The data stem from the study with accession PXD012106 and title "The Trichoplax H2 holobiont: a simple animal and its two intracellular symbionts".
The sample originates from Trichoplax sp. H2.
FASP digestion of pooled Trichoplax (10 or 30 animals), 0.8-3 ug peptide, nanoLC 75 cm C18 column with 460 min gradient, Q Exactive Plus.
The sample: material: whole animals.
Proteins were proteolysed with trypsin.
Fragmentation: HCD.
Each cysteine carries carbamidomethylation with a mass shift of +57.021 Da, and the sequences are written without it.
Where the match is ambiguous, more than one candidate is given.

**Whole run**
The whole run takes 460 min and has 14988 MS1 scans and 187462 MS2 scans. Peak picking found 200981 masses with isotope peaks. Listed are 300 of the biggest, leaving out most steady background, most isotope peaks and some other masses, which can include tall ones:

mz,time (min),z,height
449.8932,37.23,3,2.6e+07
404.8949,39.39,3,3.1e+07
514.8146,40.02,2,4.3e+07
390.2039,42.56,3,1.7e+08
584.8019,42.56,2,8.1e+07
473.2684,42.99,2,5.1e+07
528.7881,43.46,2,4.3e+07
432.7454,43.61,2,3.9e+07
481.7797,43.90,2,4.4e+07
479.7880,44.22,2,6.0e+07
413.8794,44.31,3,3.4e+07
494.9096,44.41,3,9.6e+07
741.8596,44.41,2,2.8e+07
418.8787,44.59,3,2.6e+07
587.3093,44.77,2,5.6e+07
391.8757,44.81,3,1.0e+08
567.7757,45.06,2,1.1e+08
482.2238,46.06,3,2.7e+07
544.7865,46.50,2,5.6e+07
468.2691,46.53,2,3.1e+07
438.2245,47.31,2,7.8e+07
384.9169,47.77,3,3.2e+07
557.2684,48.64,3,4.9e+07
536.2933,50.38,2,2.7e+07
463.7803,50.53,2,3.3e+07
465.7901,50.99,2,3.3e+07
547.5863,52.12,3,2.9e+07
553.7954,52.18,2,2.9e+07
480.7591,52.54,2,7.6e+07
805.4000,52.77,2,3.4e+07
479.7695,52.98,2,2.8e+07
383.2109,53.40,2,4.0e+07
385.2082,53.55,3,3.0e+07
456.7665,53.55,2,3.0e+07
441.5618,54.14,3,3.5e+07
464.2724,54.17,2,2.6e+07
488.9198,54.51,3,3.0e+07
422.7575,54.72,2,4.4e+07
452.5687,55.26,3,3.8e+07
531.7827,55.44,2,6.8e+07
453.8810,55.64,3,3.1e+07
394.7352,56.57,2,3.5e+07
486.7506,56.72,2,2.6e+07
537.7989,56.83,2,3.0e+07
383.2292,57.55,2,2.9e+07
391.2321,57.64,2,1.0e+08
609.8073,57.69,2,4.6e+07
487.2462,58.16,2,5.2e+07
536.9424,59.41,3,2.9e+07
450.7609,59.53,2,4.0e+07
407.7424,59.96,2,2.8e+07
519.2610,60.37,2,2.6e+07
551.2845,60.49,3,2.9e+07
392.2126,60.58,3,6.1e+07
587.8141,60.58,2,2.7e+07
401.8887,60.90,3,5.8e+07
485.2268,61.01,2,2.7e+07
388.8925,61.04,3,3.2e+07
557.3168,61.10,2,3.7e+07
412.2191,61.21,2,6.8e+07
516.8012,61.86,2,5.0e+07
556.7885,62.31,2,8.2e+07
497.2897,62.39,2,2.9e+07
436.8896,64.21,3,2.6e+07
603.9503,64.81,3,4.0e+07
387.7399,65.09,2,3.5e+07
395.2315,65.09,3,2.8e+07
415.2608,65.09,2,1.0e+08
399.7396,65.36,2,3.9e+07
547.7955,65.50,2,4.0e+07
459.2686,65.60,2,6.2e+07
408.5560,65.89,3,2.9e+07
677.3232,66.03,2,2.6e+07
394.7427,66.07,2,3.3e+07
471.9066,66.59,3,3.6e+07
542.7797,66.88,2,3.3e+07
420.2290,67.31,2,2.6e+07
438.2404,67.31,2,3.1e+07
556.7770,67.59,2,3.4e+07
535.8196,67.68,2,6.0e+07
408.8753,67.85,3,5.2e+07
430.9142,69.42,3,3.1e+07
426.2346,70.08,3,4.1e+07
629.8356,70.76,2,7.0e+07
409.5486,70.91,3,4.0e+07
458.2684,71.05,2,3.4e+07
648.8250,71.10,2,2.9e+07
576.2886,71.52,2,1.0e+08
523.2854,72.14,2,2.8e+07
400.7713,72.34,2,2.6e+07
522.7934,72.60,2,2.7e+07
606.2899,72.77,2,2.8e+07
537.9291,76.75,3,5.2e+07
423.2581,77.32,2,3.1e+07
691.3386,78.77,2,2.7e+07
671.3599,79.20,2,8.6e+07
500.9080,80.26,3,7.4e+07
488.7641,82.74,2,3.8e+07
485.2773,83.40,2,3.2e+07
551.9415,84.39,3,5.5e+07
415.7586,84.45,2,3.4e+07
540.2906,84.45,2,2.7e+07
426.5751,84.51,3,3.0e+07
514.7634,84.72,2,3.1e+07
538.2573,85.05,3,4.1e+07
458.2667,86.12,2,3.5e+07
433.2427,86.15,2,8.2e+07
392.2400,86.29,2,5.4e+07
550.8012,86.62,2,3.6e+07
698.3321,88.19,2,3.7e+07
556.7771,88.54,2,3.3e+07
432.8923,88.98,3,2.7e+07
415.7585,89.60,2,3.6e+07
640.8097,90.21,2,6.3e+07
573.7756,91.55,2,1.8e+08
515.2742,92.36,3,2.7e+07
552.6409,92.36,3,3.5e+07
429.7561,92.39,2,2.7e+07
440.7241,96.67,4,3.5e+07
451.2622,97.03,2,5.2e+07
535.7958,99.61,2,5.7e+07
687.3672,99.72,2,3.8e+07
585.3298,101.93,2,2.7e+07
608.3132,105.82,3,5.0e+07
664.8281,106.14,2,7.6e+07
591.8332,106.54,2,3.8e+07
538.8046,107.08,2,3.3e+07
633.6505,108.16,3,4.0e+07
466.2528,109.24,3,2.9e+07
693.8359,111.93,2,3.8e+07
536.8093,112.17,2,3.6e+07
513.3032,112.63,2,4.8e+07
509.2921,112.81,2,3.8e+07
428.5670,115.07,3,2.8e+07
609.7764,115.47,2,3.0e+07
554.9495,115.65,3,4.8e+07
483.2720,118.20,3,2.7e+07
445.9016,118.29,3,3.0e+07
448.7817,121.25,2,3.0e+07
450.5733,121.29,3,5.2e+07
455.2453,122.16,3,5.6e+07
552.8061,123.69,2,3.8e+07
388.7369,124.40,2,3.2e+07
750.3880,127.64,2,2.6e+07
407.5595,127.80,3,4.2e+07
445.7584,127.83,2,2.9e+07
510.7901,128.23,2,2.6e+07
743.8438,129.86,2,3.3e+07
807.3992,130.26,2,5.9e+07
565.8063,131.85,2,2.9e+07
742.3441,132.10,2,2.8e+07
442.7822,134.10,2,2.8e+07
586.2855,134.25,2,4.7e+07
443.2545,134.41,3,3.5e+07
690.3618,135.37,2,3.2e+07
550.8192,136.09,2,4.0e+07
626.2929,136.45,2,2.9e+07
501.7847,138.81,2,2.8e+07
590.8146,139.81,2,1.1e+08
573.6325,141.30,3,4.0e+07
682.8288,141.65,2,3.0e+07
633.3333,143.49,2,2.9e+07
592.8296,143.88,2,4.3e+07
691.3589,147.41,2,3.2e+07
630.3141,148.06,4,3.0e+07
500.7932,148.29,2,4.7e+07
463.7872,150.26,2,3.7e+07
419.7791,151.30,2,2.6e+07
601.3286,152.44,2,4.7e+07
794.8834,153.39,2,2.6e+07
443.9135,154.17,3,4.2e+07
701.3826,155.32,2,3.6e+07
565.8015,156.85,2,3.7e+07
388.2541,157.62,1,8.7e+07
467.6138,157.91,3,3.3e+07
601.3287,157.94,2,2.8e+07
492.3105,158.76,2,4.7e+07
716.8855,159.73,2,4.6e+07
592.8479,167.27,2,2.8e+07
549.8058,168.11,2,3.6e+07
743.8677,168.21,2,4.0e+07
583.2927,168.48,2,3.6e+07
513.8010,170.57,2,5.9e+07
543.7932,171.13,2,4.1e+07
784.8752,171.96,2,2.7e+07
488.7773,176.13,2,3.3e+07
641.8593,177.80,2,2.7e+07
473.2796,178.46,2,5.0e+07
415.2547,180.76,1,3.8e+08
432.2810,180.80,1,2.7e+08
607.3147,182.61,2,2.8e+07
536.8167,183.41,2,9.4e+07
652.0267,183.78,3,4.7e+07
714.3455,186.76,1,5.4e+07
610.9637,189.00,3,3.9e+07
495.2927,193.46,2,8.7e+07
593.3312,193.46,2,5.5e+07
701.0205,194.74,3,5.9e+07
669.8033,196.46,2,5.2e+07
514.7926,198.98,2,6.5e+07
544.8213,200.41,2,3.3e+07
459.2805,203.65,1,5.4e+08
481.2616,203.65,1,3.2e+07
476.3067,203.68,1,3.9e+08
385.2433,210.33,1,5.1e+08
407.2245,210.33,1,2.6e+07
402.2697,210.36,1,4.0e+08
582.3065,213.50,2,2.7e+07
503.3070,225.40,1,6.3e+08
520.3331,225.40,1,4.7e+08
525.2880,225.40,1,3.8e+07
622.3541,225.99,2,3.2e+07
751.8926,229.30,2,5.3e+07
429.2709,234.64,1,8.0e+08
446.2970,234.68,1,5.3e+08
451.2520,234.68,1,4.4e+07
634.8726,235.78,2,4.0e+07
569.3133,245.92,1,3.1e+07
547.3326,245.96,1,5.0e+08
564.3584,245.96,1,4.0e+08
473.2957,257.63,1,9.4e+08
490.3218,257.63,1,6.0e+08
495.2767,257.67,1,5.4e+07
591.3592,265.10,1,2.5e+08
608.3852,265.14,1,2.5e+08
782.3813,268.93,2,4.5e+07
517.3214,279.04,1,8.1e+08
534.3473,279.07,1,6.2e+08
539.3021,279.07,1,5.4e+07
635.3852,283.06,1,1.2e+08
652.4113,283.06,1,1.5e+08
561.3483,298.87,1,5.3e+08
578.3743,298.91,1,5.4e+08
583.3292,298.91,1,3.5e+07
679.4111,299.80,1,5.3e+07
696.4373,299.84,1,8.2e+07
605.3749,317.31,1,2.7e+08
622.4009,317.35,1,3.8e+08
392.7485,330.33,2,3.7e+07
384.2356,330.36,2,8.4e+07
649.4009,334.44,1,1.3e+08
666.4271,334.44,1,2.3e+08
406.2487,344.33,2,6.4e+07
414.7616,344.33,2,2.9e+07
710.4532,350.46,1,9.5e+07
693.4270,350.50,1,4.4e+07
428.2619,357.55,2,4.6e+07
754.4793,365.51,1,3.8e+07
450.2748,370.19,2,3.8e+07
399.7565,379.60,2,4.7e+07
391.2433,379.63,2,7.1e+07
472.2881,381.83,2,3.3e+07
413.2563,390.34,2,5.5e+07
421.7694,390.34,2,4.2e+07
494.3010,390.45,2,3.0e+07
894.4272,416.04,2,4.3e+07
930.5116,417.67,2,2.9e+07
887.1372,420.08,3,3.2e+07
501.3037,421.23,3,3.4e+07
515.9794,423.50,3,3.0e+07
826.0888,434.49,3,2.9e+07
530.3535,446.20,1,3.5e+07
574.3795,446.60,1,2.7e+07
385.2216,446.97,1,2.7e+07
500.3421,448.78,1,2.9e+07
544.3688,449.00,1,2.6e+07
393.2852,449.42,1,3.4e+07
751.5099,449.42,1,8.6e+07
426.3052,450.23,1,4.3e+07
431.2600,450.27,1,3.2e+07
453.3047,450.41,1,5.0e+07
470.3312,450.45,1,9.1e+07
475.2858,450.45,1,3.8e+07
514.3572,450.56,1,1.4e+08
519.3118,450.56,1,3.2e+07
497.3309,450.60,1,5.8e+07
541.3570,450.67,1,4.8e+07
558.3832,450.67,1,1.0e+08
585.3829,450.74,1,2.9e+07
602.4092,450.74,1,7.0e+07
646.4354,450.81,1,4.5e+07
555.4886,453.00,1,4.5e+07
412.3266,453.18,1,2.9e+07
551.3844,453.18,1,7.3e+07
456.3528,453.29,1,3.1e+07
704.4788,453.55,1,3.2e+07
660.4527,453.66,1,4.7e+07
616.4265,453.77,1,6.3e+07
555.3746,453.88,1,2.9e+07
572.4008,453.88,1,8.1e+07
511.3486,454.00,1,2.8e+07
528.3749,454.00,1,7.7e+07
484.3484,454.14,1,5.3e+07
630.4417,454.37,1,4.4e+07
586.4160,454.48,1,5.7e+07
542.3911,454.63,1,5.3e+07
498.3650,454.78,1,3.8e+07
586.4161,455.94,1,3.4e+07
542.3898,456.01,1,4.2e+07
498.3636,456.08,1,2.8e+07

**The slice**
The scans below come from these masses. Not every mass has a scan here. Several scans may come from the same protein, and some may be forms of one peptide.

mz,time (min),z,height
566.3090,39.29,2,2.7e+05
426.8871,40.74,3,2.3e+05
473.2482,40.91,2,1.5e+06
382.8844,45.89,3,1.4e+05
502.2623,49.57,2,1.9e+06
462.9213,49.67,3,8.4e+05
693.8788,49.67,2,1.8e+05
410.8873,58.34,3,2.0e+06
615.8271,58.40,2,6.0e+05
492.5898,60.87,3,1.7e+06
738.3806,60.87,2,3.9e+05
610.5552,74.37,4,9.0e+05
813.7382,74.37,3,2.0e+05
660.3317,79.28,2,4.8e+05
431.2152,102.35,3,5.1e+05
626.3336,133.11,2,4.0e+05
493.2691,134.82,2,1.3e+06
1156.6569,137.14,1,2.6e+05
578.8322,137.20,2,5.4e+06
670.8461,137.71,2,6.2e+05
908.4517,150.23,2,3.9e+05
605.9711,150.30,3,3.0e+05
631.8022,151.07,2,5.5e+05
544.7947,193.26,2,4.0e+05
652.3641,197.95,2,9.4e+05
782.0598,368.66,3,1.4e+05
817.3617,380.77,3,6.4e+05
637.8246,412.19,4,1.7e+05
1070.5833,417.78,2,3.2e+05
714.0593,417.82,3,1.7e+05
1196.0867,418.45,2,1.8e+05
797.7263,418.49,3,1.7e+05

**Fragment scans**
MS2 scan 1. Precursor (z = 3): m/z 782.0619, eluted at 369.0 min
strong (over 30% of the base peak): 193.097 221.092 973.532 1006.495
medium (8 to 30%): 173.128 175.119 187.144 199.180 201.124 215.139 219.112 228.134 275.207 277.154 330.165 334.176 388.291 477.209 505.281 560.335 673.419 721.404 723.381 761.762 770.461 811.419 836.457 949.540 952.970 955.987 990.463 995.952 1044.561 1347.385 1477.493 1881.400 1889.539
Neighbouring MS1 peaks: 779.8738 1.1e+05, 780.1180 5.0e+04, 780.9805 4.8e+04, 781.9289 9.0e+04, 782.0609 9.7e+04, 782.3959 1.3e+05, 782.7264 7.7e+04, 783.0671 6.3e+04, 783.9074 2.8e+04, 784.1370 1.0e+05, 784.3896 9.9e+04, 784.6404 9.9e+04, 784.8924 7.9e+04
Proposed peptide: GYLTDLQSSTSFANADIGDIKK (90%)
What each peak is: 193.097 is a2, 221.092 is b2, 973.532 is y9, 215.139 is int. LT, 1044.561 is y10, 560.335 is y5, 388.291 is y3, 330.165 is int. LTD, 673.419 is y6, 187.144 is int. LT-CO, 277.154 is int. YL, 275.207 is y2, 334.176 is b3, 219.112 is int. FA

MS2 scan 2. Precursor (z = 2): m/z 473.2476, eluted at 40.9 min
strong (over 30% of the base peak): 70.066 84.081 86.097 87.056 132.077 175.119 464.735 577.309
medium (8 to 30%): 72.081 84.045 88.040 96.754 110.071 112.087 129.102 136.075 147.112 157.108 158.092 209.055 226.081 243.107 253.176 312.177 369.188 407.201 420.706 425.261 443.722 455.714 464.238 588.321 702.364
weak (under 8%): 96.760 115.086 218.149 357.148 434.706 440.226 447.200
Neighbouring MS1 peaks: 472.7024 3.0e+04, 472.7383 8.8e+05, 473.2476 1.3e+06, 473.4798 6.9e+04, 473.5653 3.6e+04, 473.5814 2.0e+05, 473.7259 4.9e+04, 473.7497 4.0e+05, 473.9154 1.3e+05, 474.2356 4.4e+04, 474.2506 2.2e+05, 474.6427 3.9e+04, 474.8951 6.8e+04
Proposed peptide: RPDAPYAR (90%)
What each peak is: 175.119 is y1, 70.066 is immonium P, 464.735 is p-NH3^2, 577.309 is y5, 157.108 is y1-H2O, 369.188 is b3, 88.040 is immonium D, 464.238 is p-H2O^2, 158.092 is y1-NH3, 112.087 is immonium R-NH3, 136.075 is immonium Y, 440.226 is b4

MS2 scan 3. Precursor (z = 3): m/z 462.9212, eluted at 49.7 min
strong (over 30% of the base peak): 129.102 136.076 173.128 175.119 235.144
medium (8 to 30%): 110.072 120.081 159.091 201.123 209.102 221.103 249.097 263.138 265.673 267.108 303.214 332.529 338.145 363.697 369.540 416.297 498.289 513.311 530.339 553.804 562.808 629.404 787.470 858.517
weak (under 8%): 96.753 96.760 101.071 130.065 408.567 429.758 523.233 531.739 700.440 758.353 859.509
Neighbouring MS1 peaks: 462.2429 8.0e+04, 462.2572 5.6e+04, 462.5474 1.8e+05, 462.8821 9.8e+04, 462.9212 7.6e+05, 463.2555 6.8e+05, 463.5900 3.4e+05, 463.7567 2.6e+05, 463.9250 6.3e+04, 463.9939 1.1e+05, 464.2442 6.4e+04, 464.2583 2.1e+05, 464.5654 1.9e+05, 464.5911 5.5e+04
Proposed peptide: YVEHASAVNIKR (99%)
What each peak is: 136.076 is immonium Y, 235.144 is a2, 175.119 is y1, 110.072 is immonium H, 530.339 is y4, 267.108 is int. EH, 498.289 is y9^2, 249.097 is int. EH-H2O, 858.517 is y8, 562.808 is y10^2, 553.804 is y10-H2O^2, 263.138 is b2, 209.102 is int. HA, 303.214 is y2, 416.297 is y3, 513.311 is y4-NH3, 787.470 is y7, 332.529 is y9^3, 265.673 is y4^2, 629.404 is y5, 338.145 is int. EHA, 408.567 is y11^3, 429.758 is y8^2, 758.353 is b7, 700.440 is y6

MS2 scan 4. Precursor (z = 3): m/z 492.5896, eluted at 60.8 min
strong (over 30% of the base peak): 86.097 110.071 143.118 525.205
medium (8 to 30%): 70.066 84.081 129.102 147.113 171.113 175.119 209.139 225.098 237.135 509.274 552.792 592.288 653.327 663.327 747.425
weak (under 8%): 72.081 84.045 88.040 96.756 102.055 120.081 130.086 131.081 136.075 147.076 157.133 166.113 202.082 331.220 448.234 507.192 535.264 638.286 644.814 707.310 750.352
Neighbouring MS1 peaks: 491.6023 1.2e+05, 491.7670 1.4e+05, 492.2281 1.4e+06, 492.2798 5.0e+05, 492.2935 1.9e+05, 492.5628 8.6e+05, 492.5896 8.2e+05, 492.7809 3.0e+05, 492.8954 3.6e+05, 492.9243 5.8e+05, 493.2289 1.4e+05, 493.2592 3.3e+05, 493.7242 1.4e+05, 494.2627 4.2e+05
Proposed peptide: GLSNSGSVNTLDRR (90%)
What each peak is: 86.097 is immonium L/I, 143.118 is a2, 175.119 is y1, 171.113 is b2, 653.327 is y12^2, 509.274 is y9^2, 552.792 is y10^2, 331.220 is y2, 72.081 is immonium V, 88.040 is immonium D, 202.082 is int. SN, 166.113 is y2^2, 644.814 is y12-NH3^2
Apparently also in the isolation window: HSGQDLSSAGSCLR/3 at m/z 492.23, with 225.098 is b2, 448.234 is y3, 525.205 is b5, 535.264 is y4, 592.288 is y5, 638.286 is b6, 663.327 is y6, 750.352 is y7

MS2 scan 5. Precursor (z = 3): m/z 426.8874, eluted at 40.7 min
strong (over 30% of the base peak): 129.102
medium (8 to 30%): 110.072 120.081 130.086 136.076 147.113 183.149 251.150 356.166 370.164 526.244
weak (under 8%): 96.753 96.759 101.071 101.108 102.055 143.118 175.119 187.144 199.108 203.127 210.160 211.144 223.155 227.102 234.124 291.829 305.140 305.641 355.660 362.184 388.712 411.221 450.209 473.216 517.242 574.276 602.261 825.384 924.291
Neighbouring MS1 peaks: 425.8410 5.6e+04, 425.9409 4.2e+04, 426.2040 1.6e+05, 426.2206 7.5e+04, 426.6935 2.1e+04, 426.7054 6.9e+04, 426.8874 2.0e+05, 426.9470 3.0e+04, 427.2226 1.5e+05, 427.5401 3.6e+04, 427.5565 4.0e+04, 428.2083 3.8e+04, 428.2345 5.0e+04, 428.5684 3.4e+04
Proposed peptide: KVPENHYTYK (95%)
What each peak is: 129.102 is y1-H2O, 110.072 is immonium H, 147.113 is y1, 136.076 is immonium Y, 526.244 is y8^2, 130.086 is y1-NH3, 574.276 is y4, 825.384 is y6, 411.221 is y3, 101.108 is a1, 210.160 is b2-H2O, 517.242 is y8-H2O^2, 211.144 is b2-NH3, 102.055 is immonium E

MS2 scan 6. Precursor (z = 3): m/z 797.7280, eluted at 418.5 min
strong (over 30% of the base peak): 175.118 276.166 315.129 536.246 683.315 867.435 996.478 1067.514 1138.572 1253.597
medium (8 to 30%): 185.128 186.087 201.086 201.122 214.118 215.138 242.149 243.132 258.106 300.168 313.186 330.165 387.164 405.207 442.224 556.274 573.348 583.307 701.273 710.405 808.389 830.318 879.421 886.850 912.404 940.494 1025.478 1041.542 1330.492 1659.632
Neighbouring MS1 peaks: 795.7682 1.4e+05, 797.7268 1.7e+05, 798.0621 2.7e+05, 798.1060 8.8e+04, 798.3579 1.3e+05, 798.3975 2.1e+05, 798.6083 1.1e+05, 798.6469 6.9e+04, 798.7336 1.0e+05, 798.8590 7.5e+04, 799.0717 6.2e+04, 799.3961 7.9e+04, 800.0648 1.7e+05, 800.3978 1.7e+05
Proposed peptide: ALQENPDSGILWAEAIFMETR (99%)
What each peak is: 683.315 is y5, 867.435 is y7, 996.478 is y8, 1067.514 is y9, 276.166 is y2, 175.118 is y1, 536.246 is y4, 1253.597 is y10, 1138.572 is b11, 201.086 is int. AE, 556.274 is b5, 1025.478 is b10, 442.224 is b4, 387.164 is int. WAE, 313.186 is b3, 912.404 is b9, 405.207 is y3, 242.149 is int. LQ, 300.168 is int. LW, 258.106 is int. QE, 583.307 is int. PDSGIL, 185.128 is b2

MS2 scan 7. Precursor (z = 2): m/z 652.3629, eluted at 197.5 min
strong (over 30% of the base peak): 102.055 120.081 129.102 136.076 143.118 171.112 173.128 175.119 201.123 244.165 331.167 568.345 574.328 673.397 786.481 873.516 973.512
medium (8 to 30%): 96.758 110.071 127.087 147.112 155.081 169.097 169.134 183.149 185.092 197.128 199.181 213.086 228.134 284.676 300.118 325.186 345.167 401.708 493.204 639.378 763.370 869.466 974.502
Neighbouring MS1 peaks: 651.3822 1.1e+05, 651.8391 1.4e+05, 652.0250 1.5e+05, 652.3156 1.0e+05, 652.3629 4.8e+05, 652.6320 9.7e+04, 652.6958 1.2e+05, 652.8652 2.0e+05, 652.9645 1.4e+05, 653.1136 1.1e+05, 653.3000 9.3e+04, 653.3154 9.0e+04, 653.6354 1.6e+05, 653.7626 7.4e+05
Proposed peptide: ETSLSIVSQAIR (90%)
What each peak is: 873.516 is y8, 175.119 is y1, 102.055 is a1, 673.397 is y6, 574.328 is y5, 786.481 is y7, 213.086 is b2-H2O, 300.118 is b3-H2O

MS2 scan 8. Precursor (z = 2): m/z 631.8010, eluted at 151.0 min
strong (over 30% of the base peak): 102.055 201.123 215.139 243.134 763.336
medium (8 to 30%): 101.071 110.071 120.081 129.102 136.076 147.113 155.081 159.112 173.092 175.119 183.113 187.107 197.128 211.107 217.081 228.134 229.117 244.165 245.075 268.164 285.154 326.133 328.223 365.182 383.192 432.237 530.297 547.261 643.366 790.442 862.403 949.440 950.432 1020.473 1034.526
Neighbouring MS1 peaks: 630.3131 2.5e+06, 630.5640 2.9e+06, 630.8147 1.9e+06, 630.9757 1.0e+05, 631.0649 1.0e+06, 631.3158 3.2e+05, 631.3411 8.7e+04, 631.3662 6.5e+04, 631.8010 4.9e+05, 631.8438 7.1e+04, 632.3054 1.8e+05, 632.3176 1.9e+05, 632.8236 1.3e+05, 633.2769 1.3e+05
Proposed peptide: ELASVSEDAWR (90%)
What each peak is: 215.139 is a2, 763.336 is y6, 102.055 is a1, 243.134 is b2, 949.440 is y8, 1020.473 is y9, 862.403 is y7, 175.119 is y1, 432.237 is y3, 383.192 is b4-H2O, 159.112 is int. SV-CO, 245.075 is int. ED, 187.107 is int. SV, 547.261 is y4, 217.081 is int. SE

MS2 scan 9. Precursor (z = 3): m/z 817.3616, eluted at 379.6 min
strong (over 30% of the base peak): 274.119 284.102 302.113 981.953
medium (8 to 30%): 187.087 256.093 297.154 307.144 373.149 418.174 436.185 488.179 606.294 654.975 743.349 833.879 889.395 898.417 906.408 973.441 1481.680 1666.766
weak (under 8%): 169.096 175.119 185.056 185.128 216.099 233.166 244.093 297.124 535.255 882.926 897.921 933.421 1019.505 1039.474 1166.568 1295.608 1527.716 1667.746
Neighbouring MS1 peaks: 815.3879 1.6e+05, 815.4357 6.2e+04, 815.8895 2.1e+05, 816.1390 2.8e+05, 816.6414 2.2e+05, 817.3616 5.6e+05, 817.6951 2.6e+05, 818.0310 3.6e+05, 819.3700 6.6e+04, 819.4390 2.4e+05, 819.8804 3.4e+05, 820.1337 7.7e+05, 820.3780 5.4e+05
Proposed peptide: DWADPAQGQGEEFLYHAVECK (99%)
What each peak is: 274.119 is a2, 302.113 is b2, 981.953 is y17^2, 284.102 is b2-H2O, 307.144 is y2, 743.349 is y6, 297.154 is int. PAQ, 906.408 is y7, 436.185 is y3, 373.149 is b3, 889.395 is y7-NH3, 833.879 is y14^2, 606.294 is y5, 1481.680 is y12, 418.174 is y3-H2O, 1666.766 is y14, 488.179 is b4, 973.441 is y17-NH3^2, 933.421 is y16^2, 1166.568 is y9, 535.255 is y4, 1019.505 is y8, 1039.474 is y18^2, 1295.608 is y10, 169.096 is int. PA, 897.921 is y15^2

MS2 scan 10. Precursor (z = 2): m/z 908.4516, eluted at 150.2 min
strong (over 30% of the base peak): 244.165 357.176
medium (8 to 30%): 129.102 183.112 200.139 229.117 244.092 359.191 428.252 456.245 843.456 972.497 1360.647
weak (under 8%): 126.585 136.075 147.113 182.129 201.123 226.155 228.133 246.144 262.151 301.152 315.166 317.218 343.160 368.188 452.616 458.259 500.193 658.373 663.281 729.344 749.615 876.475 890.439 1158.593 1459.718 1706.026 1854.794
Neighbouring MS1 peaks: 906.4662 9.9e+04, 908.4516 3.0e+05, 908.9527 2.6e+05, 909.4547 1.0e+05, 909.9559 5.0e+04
Proposed peptide: LDQVSDSVEGQTVVDPK (99%)
What each peak is: 244.165 is y2, 357.176 is b3, 972.497 is y9, 843.456 is y8, 1360.647 is y13, 200.139 is int. QV-CO, 456.245 is b4, 359.191 is y3, 229.117 is b2, 244.092 is int. DQ, 129.102 is y1-H2O, 428.252 is a4, 228.133 is int. QV, 1459.718 is y14, 147.113 is y1, 343.160 is int. DQV, 458.259 is y4, 226.155 is y2-H2O, 1158.593 is y11, 658.373 is y6, 201.123 is a2, 315.166 is int. QVS

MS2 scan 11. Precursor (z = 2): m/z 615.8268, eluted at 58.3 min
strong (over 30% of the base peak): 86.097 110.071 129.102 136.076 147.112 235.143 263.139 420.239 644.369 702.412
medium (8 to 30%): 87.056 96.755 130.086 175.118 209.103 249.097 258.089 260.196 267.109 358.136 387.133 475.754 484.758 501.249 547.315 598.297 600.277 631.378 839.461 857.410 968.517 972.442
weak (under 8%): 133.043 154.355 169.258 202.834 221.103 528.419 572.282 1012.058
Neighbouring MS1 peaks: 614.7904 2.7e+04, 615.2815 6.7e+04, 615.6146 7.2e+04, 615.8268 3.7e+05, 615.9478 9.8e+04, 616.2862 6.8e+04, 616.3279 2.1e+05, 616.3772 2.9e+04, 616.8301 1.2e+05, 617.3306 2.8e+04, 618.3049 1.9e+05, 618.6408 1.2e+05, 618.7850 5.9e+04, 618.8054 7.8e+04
Compared with scan 3, this peptide measures about 156.10 Da lighter. Shared peaks include scan 3's b2. Shifted by that mass, divided by the ion's charge: scan 3's y2 to 147.112 (y1 here), y3 to 260.196 (y2 here), y7 to 631.378 (y6 here), y8 to 702.412 (y7 here), y9^2 to 420.239 (y8^2 here).
Proposed peptide: YVEHASAVNIK (99%)
What each peak is: 86.097 is immonium L/I, 136.076 is immonium Y, 235.143 is a2, 129.102 is y1-H2O, 110.071 is immonium H, 420.239 is y8^2, 147.112 is y1, 702.412 is y7, 263.139 is b2, 130.086 is y1-NH3, 475.754 is y9-H2O^2, 249.097 is int. EH-H2O, 631.378 is y6, 267.109 is int. EH, 260.196 is y2, 209.103 is int. HA, 857.410 is b8, 484.758 is y9^2, 87.056 is immonium N, 968.517 is y9, 600.277 is b5, 572.282 is a5

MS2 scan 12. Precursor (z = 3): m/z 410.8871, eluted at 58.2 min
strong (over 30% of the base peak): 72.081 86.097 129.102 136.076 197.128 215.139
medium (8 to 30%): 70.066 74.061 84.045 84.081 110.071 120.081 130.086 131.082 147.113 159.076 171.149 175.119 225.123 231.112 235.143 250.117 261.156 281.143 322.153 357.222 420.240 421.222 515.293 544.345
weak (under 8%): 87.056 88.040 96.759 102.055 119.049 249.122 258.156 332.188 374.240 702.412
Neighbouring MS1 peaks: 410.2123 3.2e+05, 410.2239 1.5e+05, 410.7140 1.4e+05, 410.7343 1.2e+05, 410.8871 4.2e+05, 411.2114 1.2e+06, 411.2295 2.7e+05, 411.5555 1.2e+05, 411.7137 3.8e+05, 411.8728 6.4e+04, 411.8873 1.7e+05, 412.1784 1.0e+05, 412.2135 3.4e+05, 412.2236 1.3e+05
The same neutral mass as scan 11, in a different charge state and at about the same time. The peaks in common include that scan's y1, y7 and y8^2.
Proposed peptide: YVEHASAVNIK (98%)
What each peak is: 136.076 is immonium Y, 86.097 is immonium L/I, 72.081 is immonium V, 129.102 is y1-H2O, 84.081 is immonium K-NH3, 147.113 is y1, 130.086 is y1-NH3, 110.071 is immonium H, 131.082 is int. AS-CO, 235.143 is a2, 74.061 is y1^2, 159.076 is int. AS, 420.240 is y8^2, 84.045 is immonium E-H2O, 544.345 is y5, 87.056 is immonium N, 374.240 is y3, 102.055 is immonium E, 702.412 is y7

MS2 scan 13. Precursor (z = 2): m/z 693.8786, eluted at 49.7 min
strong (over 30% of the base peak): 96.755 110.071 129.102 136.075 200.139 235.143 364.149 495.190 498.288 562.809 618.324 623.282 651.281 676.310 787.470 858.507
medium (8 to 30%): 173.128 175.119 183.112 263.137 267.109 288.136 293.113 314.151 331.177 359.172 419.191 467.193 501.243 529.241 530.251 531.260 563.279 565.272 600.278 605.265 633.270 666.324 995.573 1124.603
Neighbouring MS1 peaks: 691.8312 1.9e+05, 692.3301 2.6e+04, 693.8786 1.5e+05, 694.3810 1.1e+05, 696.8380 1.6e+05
Same neutral mass as scan 3, in a different charge state and at about the same time. The peaks in common include that scan's b2, y1, y7, y8, y9^2 and y10^2.
Proposed peptide: YVEHASAVNIKR (90%)
What each peak is: 858.507 is y8, 498.288 is y9^2, 787.470 is y7, 110.071 is immonium H, 562.809 is y10^2, 136.075 is immonium Y, 235.143 is a2, 175.119 is y1, 1124.603 is y10, 600.278 is b5, 529.241 is b4, 263.137 is b2, 995.573 is y9, 501.243 is a4

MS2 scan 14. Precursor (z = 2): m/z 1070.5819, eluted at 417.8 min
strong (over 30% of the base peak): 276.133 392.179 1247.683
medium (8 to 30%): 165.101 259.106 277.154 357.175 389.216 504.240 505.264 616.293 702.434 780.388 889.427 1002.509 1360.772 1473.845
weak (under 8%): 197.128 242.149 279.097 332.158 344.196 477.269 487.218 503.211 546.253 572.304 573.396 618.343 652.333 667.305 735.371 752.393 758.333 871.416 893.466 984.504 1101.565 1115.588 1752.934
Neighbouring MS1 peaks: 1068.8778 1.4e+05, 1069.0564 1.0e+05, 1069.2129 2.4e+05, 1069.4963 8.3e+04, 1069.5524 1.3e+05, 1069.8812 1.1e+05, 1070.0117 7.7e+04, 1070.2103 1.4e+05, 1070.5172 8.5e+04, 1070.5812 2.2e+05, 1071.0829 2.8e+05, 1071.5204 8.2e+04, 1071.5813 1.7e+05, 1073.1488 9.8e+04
Proposed peptide: FQLDYLLPAYVDETLIVK (90%)
What each peak is: 1247.683 is y11, 276.133 is b2, 392.179 is int. LDY, 1360.772 is y12, 780.388 is b6, 505.264 is int. LDYL, 389.216 is b3, 259.106 is b2-NH3, 357.175 is int. QLD, 504.240 is b4, 1473.845 is y13, 277.154 is int. YL, 702.434 is y6, 667.305 is b5, 242.149 is int. QL, 279.097 is int. DY, 546.253 is int. PAYVD, 893.466 is b7, 332.158 is int. PAY, 573.396 is y5, 487.218 is b4-NH3, 752.393 is a6

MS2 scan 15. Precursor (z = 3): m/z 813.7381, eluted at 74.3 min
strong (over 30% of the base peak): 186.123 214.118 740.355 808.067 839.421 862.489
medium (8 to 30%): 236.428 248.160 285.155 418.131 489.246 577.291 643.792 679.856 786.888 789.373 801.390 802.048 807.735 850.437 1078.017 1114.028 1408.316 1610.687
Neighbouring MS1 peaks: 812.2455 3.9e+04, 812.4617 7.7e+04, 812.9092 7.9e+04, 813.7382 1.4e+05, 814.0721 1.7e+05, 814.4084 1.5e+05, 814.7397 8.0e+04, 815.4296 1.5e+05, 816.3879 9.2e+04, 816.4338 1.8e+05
Proposed peptide: NVAPRPLNPSNSESHVYNNTTK (90%)
What each peak is: 186.123 is a2, 214.118 is b2, 740.355 is y6, 862.489 is b8, 839.421 is y7, 808.067 is p-NH3^3, 285.155 is b3, 248.160 is y2, 850.437 is b16^2, 807.735 is p-H2O^3, 789.373 is y14^2, 1078.017 is y19^2, 577.291 is y5

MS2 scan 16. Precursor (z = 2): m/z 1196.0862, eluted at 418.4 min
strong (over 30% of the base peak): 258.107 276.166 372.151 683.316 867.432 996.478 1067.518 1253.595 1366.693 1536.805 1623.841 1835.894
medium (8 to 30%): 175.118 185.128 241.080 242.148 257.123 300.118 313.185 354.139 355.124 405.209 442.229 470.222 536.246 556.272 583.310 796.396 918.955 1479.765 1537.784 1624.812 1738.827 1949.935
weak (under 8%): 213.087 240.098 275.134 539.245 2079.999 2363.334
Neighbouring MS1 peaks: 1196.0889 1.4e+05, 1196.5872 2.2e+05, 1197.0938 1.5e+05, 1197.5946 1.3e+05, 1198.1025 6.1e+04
The same neutral mass as scan 6, at another charge and at about the same time. Shared peaks include that scan's y2, y3, y4, y5, y7, y8, y9 and y10.
Proposed peptide: ALQENPDSGILWAEAIFMETR (99%)
What each peak is: 1835.894 is y16, 1253.595 is y10, 1366.693 is y11, 683.316 is y5, 1067.518 is y9, 276.166 is y2, 867.432 is y7, 258.107 is int. QE, 996.478 is y8, 372.151 is int. QEN, 313.185 is b3, 185.128 is b2, 536.246 is y4, 796.396 is y6, 442.229 is b4, 556.272 is b5, 405.209 is y3, 175.118 is y1, 1949.935 is y17, 354.139 is int. QEN-H2O, 1479.765 is y12, 242.148 is int. LQ, 470.222 is int. PDSGI, 1738.827 is y15, 300.118 is int. PDS, 583.310 is int. PDSGIL, 213.087 is int. PD, 539.245 is b5-NH3, 240.098 is int. QE-H2O

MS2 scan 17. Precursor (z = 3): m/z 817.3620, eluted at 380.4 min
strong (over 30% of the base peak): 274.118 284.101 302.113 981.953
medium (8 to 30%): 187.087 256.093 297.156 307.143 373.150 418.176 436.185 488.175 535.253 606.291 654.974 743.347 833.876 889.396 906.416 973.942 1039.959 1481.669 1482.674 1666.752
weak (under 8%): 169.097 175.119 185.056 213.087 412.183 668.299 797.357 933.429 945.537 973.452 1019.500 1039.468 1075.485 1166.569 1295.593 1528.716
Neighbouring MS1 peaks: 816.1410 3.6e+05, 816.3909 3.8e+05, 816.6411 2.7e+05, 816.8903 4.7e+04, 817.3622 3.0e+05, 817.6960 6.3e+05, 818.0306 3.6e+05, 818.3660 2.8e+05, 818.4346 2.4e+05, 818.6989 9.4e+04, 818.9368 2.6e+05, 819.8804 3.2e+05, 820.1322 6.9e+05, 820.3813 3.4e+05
The same precursor as scan 9. Shared peaks include that scan's y9, y10, y12, y14, y14^2, y16^2, y17^2 and y18^2.
Proposed peptide: DWADPAQGQGEEFLYHAVECK (99%)
What each peak is: 274.118 is a2, 302.113 is b2, 981.953 is y17^2, 284.101 is b2-H2O, 307.143 is y2, 297.156 is int. PAQ, 373.150 is b3, 743.347 is y6, 606.291 is y5, 906.416 is y7, 889.396 is y7-NH3, 436.185 is y3, 535.253 is y4, 833.876 is y14^2, 418.176 is y3-H2O, 488.175 is b4, 1666.752 is y14, 1482.674 is y12+i, 1481.669 is y12, 1019.500 is y8, 1166.569 is y9, 933.429 is y16^2, 169.097 is int. PA, 1039.468 is y18^2, 412.183 is int. DPAQ, 1295.593 is y10, 213.087 is int. DP

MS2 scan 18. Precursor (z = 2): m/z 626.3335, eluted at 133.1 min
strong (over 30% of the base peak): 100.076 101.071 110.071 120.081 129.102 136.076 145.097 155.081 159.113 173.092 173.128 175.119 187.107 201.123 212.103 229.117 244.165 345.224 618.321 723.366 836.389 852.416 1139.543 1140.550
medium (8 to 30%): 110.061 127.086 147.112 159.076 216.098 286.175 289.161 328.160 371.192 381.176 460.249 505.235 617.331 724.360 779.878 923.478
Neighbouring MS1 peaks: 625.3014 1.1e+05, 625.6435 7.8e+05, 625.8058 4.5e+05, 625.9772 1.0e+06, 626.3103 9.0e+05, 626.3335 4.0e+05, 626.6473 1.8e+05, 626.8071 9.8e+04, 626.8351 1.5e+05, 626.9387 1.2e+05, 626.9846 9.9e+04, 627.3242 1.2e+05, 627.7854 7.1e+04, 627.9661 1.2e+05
Proposed peptide: QSLSLTSYQPK (99%)
What each peak is: 244.165 is y2, 101.071 is a1, 723.366 is y6, 136.076 is immonium Y, 129.102 is y1-H2O, 216.098 is b2, 923.478 is y8, 147.112 is y1, 617.331 is p-H2O^2

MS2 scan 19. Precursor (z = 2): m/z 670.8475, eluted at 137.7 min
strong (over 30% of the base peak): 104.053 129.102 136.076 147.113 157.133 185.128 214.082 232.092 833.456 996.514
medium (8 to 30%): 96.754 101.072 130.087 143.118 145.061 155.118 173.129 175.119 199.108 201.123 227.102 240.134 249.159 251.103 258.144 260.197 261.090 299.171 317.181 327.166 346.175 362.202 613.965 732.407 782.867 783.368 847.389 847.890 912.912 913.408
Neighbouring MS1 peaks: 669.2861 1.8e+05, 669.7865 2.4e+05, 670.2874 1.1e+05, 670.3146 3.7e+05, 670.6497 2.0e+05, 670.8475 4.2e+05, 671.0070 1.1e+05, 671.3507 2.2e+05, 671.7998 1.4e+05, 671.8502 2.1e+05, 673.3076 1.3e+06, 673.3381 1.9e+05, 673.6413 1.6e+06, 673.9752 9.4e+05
Proposed peptide: SGSIYTCQAIIK (99%)
What each peak is: 996.514 is y8, 129.102 is y1-H2O, 136.076 is immonium Y, 232.092 is b3, 833.456 is y7, 147.113 is y1, 214.082 is b3-H2O, 260.197 is y2, 327.166 is b4-H2O, 130.087 is y1-NH3, 258.144 is int. GSI, 240.134 is int. GSI-H2O, 145.061 is b2, 101.072 is immonium Q, 732.407 is y6

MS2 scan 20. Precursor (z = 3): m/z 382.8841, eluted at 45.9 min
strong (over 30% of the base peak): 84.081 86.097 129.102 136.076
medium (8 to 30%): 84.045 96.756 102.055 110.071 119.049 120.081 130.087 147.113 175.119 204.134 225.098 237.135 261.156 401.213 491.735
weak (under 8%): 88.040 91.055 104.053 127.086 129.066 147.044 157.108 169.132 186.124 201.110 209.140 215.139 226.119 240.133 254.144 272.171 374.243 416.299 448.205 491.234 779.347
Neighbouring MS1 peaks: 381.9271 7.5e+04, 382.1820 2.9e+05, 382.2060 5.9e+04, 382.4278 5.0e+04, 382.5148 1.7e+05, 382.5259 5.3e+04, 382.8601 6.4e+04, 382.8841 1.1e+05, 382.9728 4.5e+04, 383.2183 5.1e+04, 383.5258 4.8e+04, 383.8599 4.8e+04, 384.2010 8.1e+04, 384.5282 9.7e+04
Proposed peptide: none found

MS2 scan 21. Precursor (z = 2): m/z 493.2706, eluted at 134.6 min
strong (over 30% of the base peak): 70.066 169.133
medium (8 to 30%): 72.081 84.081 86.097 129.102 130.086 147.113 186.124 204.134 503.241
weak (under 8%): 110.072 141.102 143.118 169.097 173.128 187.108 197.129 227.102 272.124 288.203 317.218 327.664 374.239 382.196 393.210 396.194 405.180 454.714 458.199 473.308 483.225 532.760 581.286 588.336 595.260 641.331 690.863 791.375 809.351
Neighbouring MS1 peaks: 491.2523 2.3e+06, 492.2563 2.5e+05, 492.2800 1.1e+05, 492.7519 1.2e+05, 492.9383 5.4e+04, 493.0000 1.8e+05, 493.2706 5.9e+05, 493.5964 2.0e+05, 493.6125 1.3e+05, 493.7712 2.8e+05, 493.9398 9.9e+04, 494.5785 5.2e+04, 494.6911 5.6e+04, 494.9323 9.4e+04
Proposed peptide: SIPEVGDIR (85%)
What each peak is: 70.066 is immonium P, 86.097 is immonium L/I, 72.081 is immonium V, 288.203 is y2, 173.128 is a2, 272.124 is int. VGD, 393.210 is y7^2

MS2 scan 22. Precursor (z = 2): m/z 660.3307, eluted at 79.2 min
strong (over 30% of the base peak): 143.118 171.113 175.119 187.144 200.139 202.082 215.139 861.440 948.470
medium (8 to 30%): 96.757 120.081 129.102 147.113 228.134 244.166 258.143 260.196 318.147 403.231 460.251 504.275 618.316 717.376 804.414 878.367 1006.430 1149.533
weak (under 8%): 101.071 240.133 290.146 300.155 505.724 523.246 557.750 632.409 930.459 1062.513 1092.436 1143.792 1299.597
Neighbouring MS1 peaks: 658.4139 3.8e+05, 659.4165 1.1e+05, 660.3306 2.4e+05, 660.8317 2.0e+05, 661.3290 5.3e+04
Proposed peptide: GLSNSGSVNTLDR (99%)
What each peak is: 175.119 is y1, 143.118 is a2, 861.440 is y8, 171.113 is b2, 202.082 is int. SN, 215.139 is int. TL, 948.470 is y9, 187.144 is int. TL-CO, 804.414 is y7, 618.316 is y5, 1149.533 is y11, 717.376 is y6, 258.143 is b3, 403.231 is y3, 504.275 is y4, 240.133 is b3-H2O, 930.459 is y9-H2O, 1062.513 is y10, 523.246 is y10-NH3^2, 290.146 is y2

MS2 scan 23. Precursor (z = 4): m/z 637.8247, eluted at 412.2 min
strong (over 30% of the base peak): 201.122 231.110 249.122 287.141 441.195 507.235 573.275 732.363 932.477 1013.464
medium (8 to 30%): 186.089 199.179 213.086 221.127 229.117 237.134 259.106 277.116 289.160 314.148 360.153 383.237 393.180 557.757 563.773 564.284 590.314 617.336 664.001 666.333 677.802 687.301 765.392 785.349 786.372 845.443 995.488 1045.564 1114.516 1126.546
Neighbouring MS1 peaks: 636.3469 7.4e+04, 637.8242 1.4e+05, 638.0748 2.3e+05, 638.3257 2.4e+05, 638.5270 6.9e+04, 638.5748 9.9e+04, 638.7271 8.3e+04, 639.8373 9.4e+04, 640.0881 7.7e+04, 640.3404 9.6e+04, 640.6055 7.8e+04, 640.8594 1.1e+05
Proposed peptide: EFTPGRFDPDLDIISLDSFHVK (90%)
What each peak is: 932.477 is y8, 249.122 is a2, 732.363 is y6, 441.195 is int. DPDL, 573.275 is int. PGRFD, 617.336 is y5, 360.153 is b3-H2O, 1045.564 is y9, 845.443 is y7, 259.106 is b2-H2O, 383.237 is y3, 277.116 is b2, 687.301 is b12-NH3^2

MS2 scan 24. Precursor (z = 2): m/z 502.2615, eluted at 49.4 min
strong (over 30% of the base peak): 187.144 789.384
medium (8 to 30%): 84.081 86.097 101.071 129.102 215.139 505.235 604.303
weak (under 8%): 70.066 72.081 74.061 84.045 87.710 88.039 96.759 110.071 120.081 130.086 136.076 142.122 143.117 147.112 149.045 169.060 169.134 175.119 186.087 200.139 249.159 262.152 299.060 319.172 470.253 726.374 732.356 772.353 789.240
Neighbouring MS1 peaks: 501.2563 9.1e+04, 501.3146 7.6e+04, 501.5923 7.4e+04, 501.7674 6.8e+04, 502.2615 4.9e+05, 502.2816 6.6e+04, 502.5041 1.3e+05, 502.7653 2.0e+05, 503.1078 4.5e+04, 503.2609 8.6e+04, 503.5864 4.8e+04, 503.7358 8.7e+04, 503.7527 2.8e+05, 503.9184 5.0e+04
Proposed peptide: TIGQVGEGSR (99%)
What each peak is: 187.144 is a2, 789.384 is y8, 505.235 is y5, 86.097 is immonium L/I, 215.139 is b2, 604.303 is y6, 101.071 is immonium Q, 186.087 is int. GQ, 319.172 is y3, 175.119 is y1, 72.081 is immonium V, 74.061 is a1, 84.045 is immonium E-H2O, 732.356 is y7, 772.353 is y8-NH3, 262.152 is y2

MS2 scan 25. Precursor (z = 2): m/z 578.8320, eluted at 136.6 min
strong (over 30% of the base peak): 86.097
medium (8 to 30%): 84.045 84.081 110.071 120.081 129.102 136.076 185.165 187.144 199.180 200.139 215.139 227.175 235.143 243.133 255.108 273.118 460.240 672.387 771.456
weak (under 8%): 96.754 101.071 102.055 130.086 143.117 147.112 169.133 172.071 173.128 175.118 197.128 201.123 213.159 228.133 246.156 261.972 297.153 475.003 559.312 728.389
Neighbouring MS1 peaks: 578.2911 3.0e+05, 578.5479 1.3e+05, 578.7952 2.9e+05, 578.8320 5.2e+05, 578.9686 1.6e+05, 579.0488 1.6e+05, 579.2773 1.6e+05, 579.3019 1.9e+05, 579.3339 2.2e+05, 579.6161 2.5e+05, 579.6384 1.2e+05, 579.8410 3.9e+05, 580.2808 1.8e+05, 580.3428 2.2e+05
Proposed peptide: GNTIVIVPSEK (99%)
What each peak is: 86.097 is immonium L/I, 460.240 is y4, 187.144 is int. TI-CO, 129.102 is y1-H2O, 771.456 is y7, 84.081 is immonium K-NH3, 215.139 is int. TI, 255.108 is b3-H2O, 273.118 is b3, 672.387 is y6, 185.165 is int. IV-CO, 84.045 is immonium E-H2O, 172.071 is b2, 147.112 is y1, 197.128 is int. VP, 130.086 is y1-NH3, 213.159 is int. IV, 102.055 is immonium E, 559.312 is y5, 169.133 is int. VP-CO

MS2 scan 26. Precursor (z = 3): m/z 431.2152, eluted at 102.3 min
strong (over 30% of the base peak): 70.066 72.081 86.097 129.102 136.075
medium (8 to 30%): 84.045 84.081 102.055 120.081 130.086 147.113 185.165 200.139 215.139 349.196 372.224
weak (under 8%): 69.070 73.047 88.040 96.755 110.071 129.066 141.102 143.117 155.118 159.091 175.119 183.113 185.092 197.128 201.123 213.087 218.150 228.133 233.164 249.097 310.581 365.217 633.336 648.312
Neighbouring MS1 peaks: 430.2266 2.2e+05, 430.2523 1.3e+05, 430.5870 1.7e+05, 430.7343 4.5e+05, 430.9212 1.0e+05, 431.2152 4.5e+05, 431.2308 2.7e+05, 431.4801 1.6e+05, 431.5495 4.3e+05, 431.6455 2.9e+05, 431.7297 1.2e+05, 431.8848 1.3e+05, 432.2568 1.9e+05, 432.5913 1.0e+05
Proposed peptide: EGIEHYPTFAK (90%)
What each peak is: 86.097 is immonium L/I, 70.066 is immonium P, 136.075 is immonium Y, 129.102 is y1-H2O, 200.139 is y2-H2O, 84.081 is immonium K-NH3, 120.081 is immonium F, 147.113 is y1, 84.045 is immonium E-H2O, 130.086 is y1-NH3, 102.055 is a1, 110.071 is immonium H, 218.150 is y2, 365.217 is y3, 183.113 is y3^2, 201.123 is y2-NH3

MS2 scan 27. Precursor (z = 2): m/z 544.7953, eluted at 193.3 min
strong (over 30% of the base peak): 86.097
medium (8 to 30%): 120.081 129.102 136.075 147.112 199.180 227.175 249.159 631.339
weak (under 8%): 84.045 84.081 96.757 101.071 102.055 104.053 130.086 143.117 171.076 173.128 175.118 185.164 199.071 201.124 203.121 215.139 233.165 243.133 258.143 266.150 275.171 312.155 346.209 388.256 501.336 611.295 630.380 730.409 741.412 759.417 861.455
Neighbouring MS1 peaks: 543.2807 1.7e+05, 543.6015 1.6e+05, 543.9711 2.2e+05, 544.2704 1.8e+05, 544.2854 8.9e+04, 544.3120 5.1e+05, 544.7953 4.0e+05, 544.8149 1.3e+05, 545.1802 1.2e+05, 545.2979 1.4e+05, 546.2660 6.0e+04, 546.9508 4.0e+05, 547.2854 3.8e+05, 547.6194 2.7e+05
Proposed peptide: ESLEELLQK (99%)
What each peak is: 86.097 is immonium L/I, 199.180 is int. LL-CO, 227.175 is int. LL, 129.102 is y1-H2O, 147.112 is y1, 84.081 is immonium K-NH3, 102.055 is a1, 84.045 is immonium E-H2O, 630.380 is y5, 258.143 is y2-NH3, 201.124 is int. SL, 243.133 is int. LE, 215.139 is int. LE-CO, 759.417 is y6, 275.171 is y2, 501.336 is y4, 130.086 is y1-NH3, 173.128 is int. SL-CO, 741.412 is y6-H2O, 388.256 is y3, 101.071 is immonium Q, 199.071 is b2-H2O, 312.155 is b3-H2O

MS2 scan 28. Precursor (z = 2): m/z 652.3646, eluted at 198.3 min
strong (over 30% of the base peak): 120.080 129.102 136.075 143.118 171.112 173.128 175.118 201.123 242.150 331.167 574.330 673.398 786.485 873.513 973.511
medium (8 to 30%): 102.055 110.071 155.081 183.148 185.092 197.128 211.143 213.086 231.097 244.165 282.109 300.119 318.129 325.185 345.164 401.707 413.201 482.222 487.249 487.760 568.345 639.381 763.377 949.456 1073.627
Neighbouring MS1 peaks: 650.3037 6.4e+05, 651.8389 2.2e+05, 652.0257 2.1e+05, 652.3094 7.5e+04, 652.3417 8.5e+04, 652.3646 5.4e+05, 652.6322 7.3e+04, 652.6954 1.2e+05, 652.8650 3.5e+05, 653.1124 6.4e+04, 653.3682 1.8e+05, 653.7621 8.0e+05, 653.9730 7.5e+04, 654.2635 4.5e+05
Same precursor as scan 7. The peaks in common include that scan's y1, y5, y6, y7 and y8.
Proposed peptide: ETSLSIVSQAIR (99%)
What each peak is: 873.513 is y8, 673.398 is y6, 574.330 is y5, 175.118 is y1, 786.485 is y7, 300.119 is b3-H2O, 1073.627 is y10, 102.055 is a1, 213.086 is b2-H2O, 231.097 is b2, 413.201 is b4-H2O, 318.129 is b3

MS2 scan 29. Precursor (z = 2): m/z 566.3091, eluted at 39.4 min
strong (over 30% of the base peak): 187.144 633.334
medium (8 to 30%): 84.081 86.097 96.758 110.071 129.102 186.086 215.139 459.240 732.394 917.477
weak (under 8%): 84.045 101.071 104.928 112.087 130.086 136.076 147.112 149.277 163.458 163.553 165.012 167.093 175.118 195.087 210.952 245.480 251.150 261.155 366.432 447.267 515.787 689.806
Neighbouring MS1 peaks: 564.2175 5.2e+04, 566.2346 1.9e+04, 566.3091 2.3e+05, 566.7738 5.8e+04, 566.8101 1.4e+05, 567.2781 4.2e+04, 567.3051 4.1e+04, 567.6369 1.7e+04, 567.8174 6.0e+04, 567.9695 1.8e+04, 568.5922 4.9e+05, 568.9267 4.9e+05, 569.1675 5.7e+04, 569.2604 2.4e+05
Against scan 24, this peptide measures about 128.10 Da heavier. The peaks in common include that scan's b2. Shifted by that mass: that scan's y3 to 447.267 (y4 here), y5 to 633.334 (y6 here), y6 to 732.394 (y7 here), y8 to 917.477 (y9 here).
Proposed peptide: TIGQVGEGSRK (99%)
What each peak is: 187.144 is a2, 633.334 is y6, 917.477 is y9, 129.102 is y1-H2O, 215.139 is b2, 732.394 is y7, 459.240 is y9^2, 84.081 is immonium K-NH3, 186.086 is int. GQ, 86.097 is immonium L/I, 101.071 is immonium Q, 147.112 is y1, 84.045 is immonium E-H2O, 515.787 is y10^2, 447.267 is y4, 130.086 is y1-NH3, 112.087 is immonium R-NH3

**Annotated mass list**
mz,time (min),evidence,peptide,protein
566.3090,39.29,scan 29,TIGQVGEGSRK,Aldehyde dehydrogenase domain-containing protein (B3RW19)
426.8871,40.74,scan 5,KVPENHYTYK,Uncharacterized protein (B3S7W1)
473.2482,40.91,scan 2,RPDAPYAR,Aldehyde dehydrogenase domain-containing protein (B3RW19)
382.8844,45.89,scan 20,unlabelled,-
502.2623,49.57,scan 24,TIGQVGEGSR,Aldehyde dehydrogenase domain-containing protein (B3RW19)
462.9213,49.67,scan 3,YVEHASAVNIKR,Aldehyde dehydrogenase domain-containing protein (B3RW19)
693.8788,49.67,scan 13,YVEHASAVNIKR,Aldehyde dehydrogenase domain-containing protein (B3RW19)
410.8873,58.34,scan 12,YVEHASAVNIK,Aldehyde dehydrogenase domain-containing protein (B3RW19)
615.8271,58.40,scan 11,YVEHASAVNIK,Aldehyde dehydrogenase domain-containing protein (B3RW19)
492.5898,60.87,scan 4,GLSNSGSVNTLDRR,Pre-mRNA-processing factor 6 (B3SA80)
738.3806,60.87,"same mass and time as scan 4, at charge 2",GLSNSGSVNTLDRR,Pre-mRNA-processing factor 6 (B3SA80)
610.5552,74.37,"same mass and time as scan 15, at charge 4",NVAPRPLNPSNSESHVYNNTTK,Aldehyde dehydrogenase domain-containing protein (B3RW19)
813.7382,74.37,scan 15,NVAPRPLNPSNSESHVYNNTTK,Aldehyde dehydrogenase domain-containing protein (B3RW19)
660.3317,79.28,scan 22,GLSNSGSVNTLDR,Pre-mRNA-processing factor 6 (B3SA80)
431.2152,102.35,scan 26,EGIEHYPTFAK,Pre-mRNA-processing factor 6 (B3SA80)
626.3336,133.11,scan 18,QSLSLTSYQPK,Uncharacterized protein (B3S7W1)
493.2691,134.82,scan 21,SIPEVGDIR,Pre-mRNA-processing factor 6 (B3SA80)
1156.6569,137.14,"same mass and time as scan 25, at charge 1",GNTIVIVPSEK,Aldehyde dehydrogenase domain-containing protein (B3RW19)
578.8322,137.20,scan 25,GNTIVIVPSEK,Aldehyde dehydrogenase domain-containing protein (B3RW19)
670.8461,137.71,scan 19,SGSIYTCQAIIK,Pre-mRNA-processing factor 6 (B3SA80)
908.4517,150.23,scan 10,LDQVSDSVEGQTVVDPK,Pre-mRNA-processing factor 6 (B3SA80)
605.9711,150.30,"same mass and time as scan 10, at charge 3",LDQVSDSVEGQTVVDPK,Pre-mRNA-processing factor 6 (B3SA80)
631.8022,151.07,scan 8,ELASVSEDAWR,Pre-mRNA-processing factor 6 (B3SA80)
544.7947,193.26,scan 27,ESLEELLQK,Pre-mRNA-processing factor 6 (B3SA80)
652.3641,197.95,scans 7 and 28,ETSLSIVSQAIR,Pre-mRNA-processing factor 6 (B3SA80)
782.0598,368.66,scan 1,GYLTDLQSSTSFANADIGDIKK,Pre-mRNA-processing factor 6 (B3SA80)
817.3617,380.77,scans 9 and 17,DWADPAQGQGEEFLYHAVECK,Aldehyde dehydrogenase domain-containing protein (B3RW19)
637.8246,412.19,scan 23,EFTPGRFDPDLDIISLDSFHVK,Uncharacterized protein (B3S7W1)
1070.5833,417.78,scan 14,FQLDYLLPAYVDETLIVK,Uncharacterized protein (B3S7W1)
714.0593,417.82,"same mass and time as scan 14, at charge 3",FQLDYLLPAYVDETLIVK,Uncharacterized protein (B3S7W1)
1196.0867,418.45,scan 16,ALQENPDSGILWAEAIFMETR,Pre-mRNA-processing factor 6 (B3SA80)
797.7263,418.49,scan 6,ALQENPDSGILWAEAIFMETR,Pre-mRNA-processing factor 6 (B3SA80)

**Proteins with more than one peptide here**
- Scans 1, 4, 6, 7, 8, 10, 16, 19, 21, 22, 26, 27 and 28: 11 peptides of Pre-mRNA-processing factor 6 (TRIADDRAFT_51004, B3SA80, Trichoplax adhaerens). These scans cover residues 145-164, 187-200, 243-281, 344-355, 504-515, 579-587, 688-698 and 791-811 of its 929 residues.
- Scans 2, 3, 9, 11, 12, 13, 15, 17, 24, 25 and 29: 8 peptides of Aldehyde dehydrogenase domain-containing protein (TRIADDRAFT_23891, B3RW19, Trichoplax adhaerens). These scans cover residues 538-559, 582-589, 598-608, 733-743, 799-810 and 820-840 of its 852 residues.
- Scans 5, 14, 18 and 23: 4 peptides of Uncharacterized protein (TRIADDRAFT_60315, B3S7W1, Trichoplax adhaerens). These scans cover residues 24-34, 155-172, 205-226 and 373-382 of its 483 residues.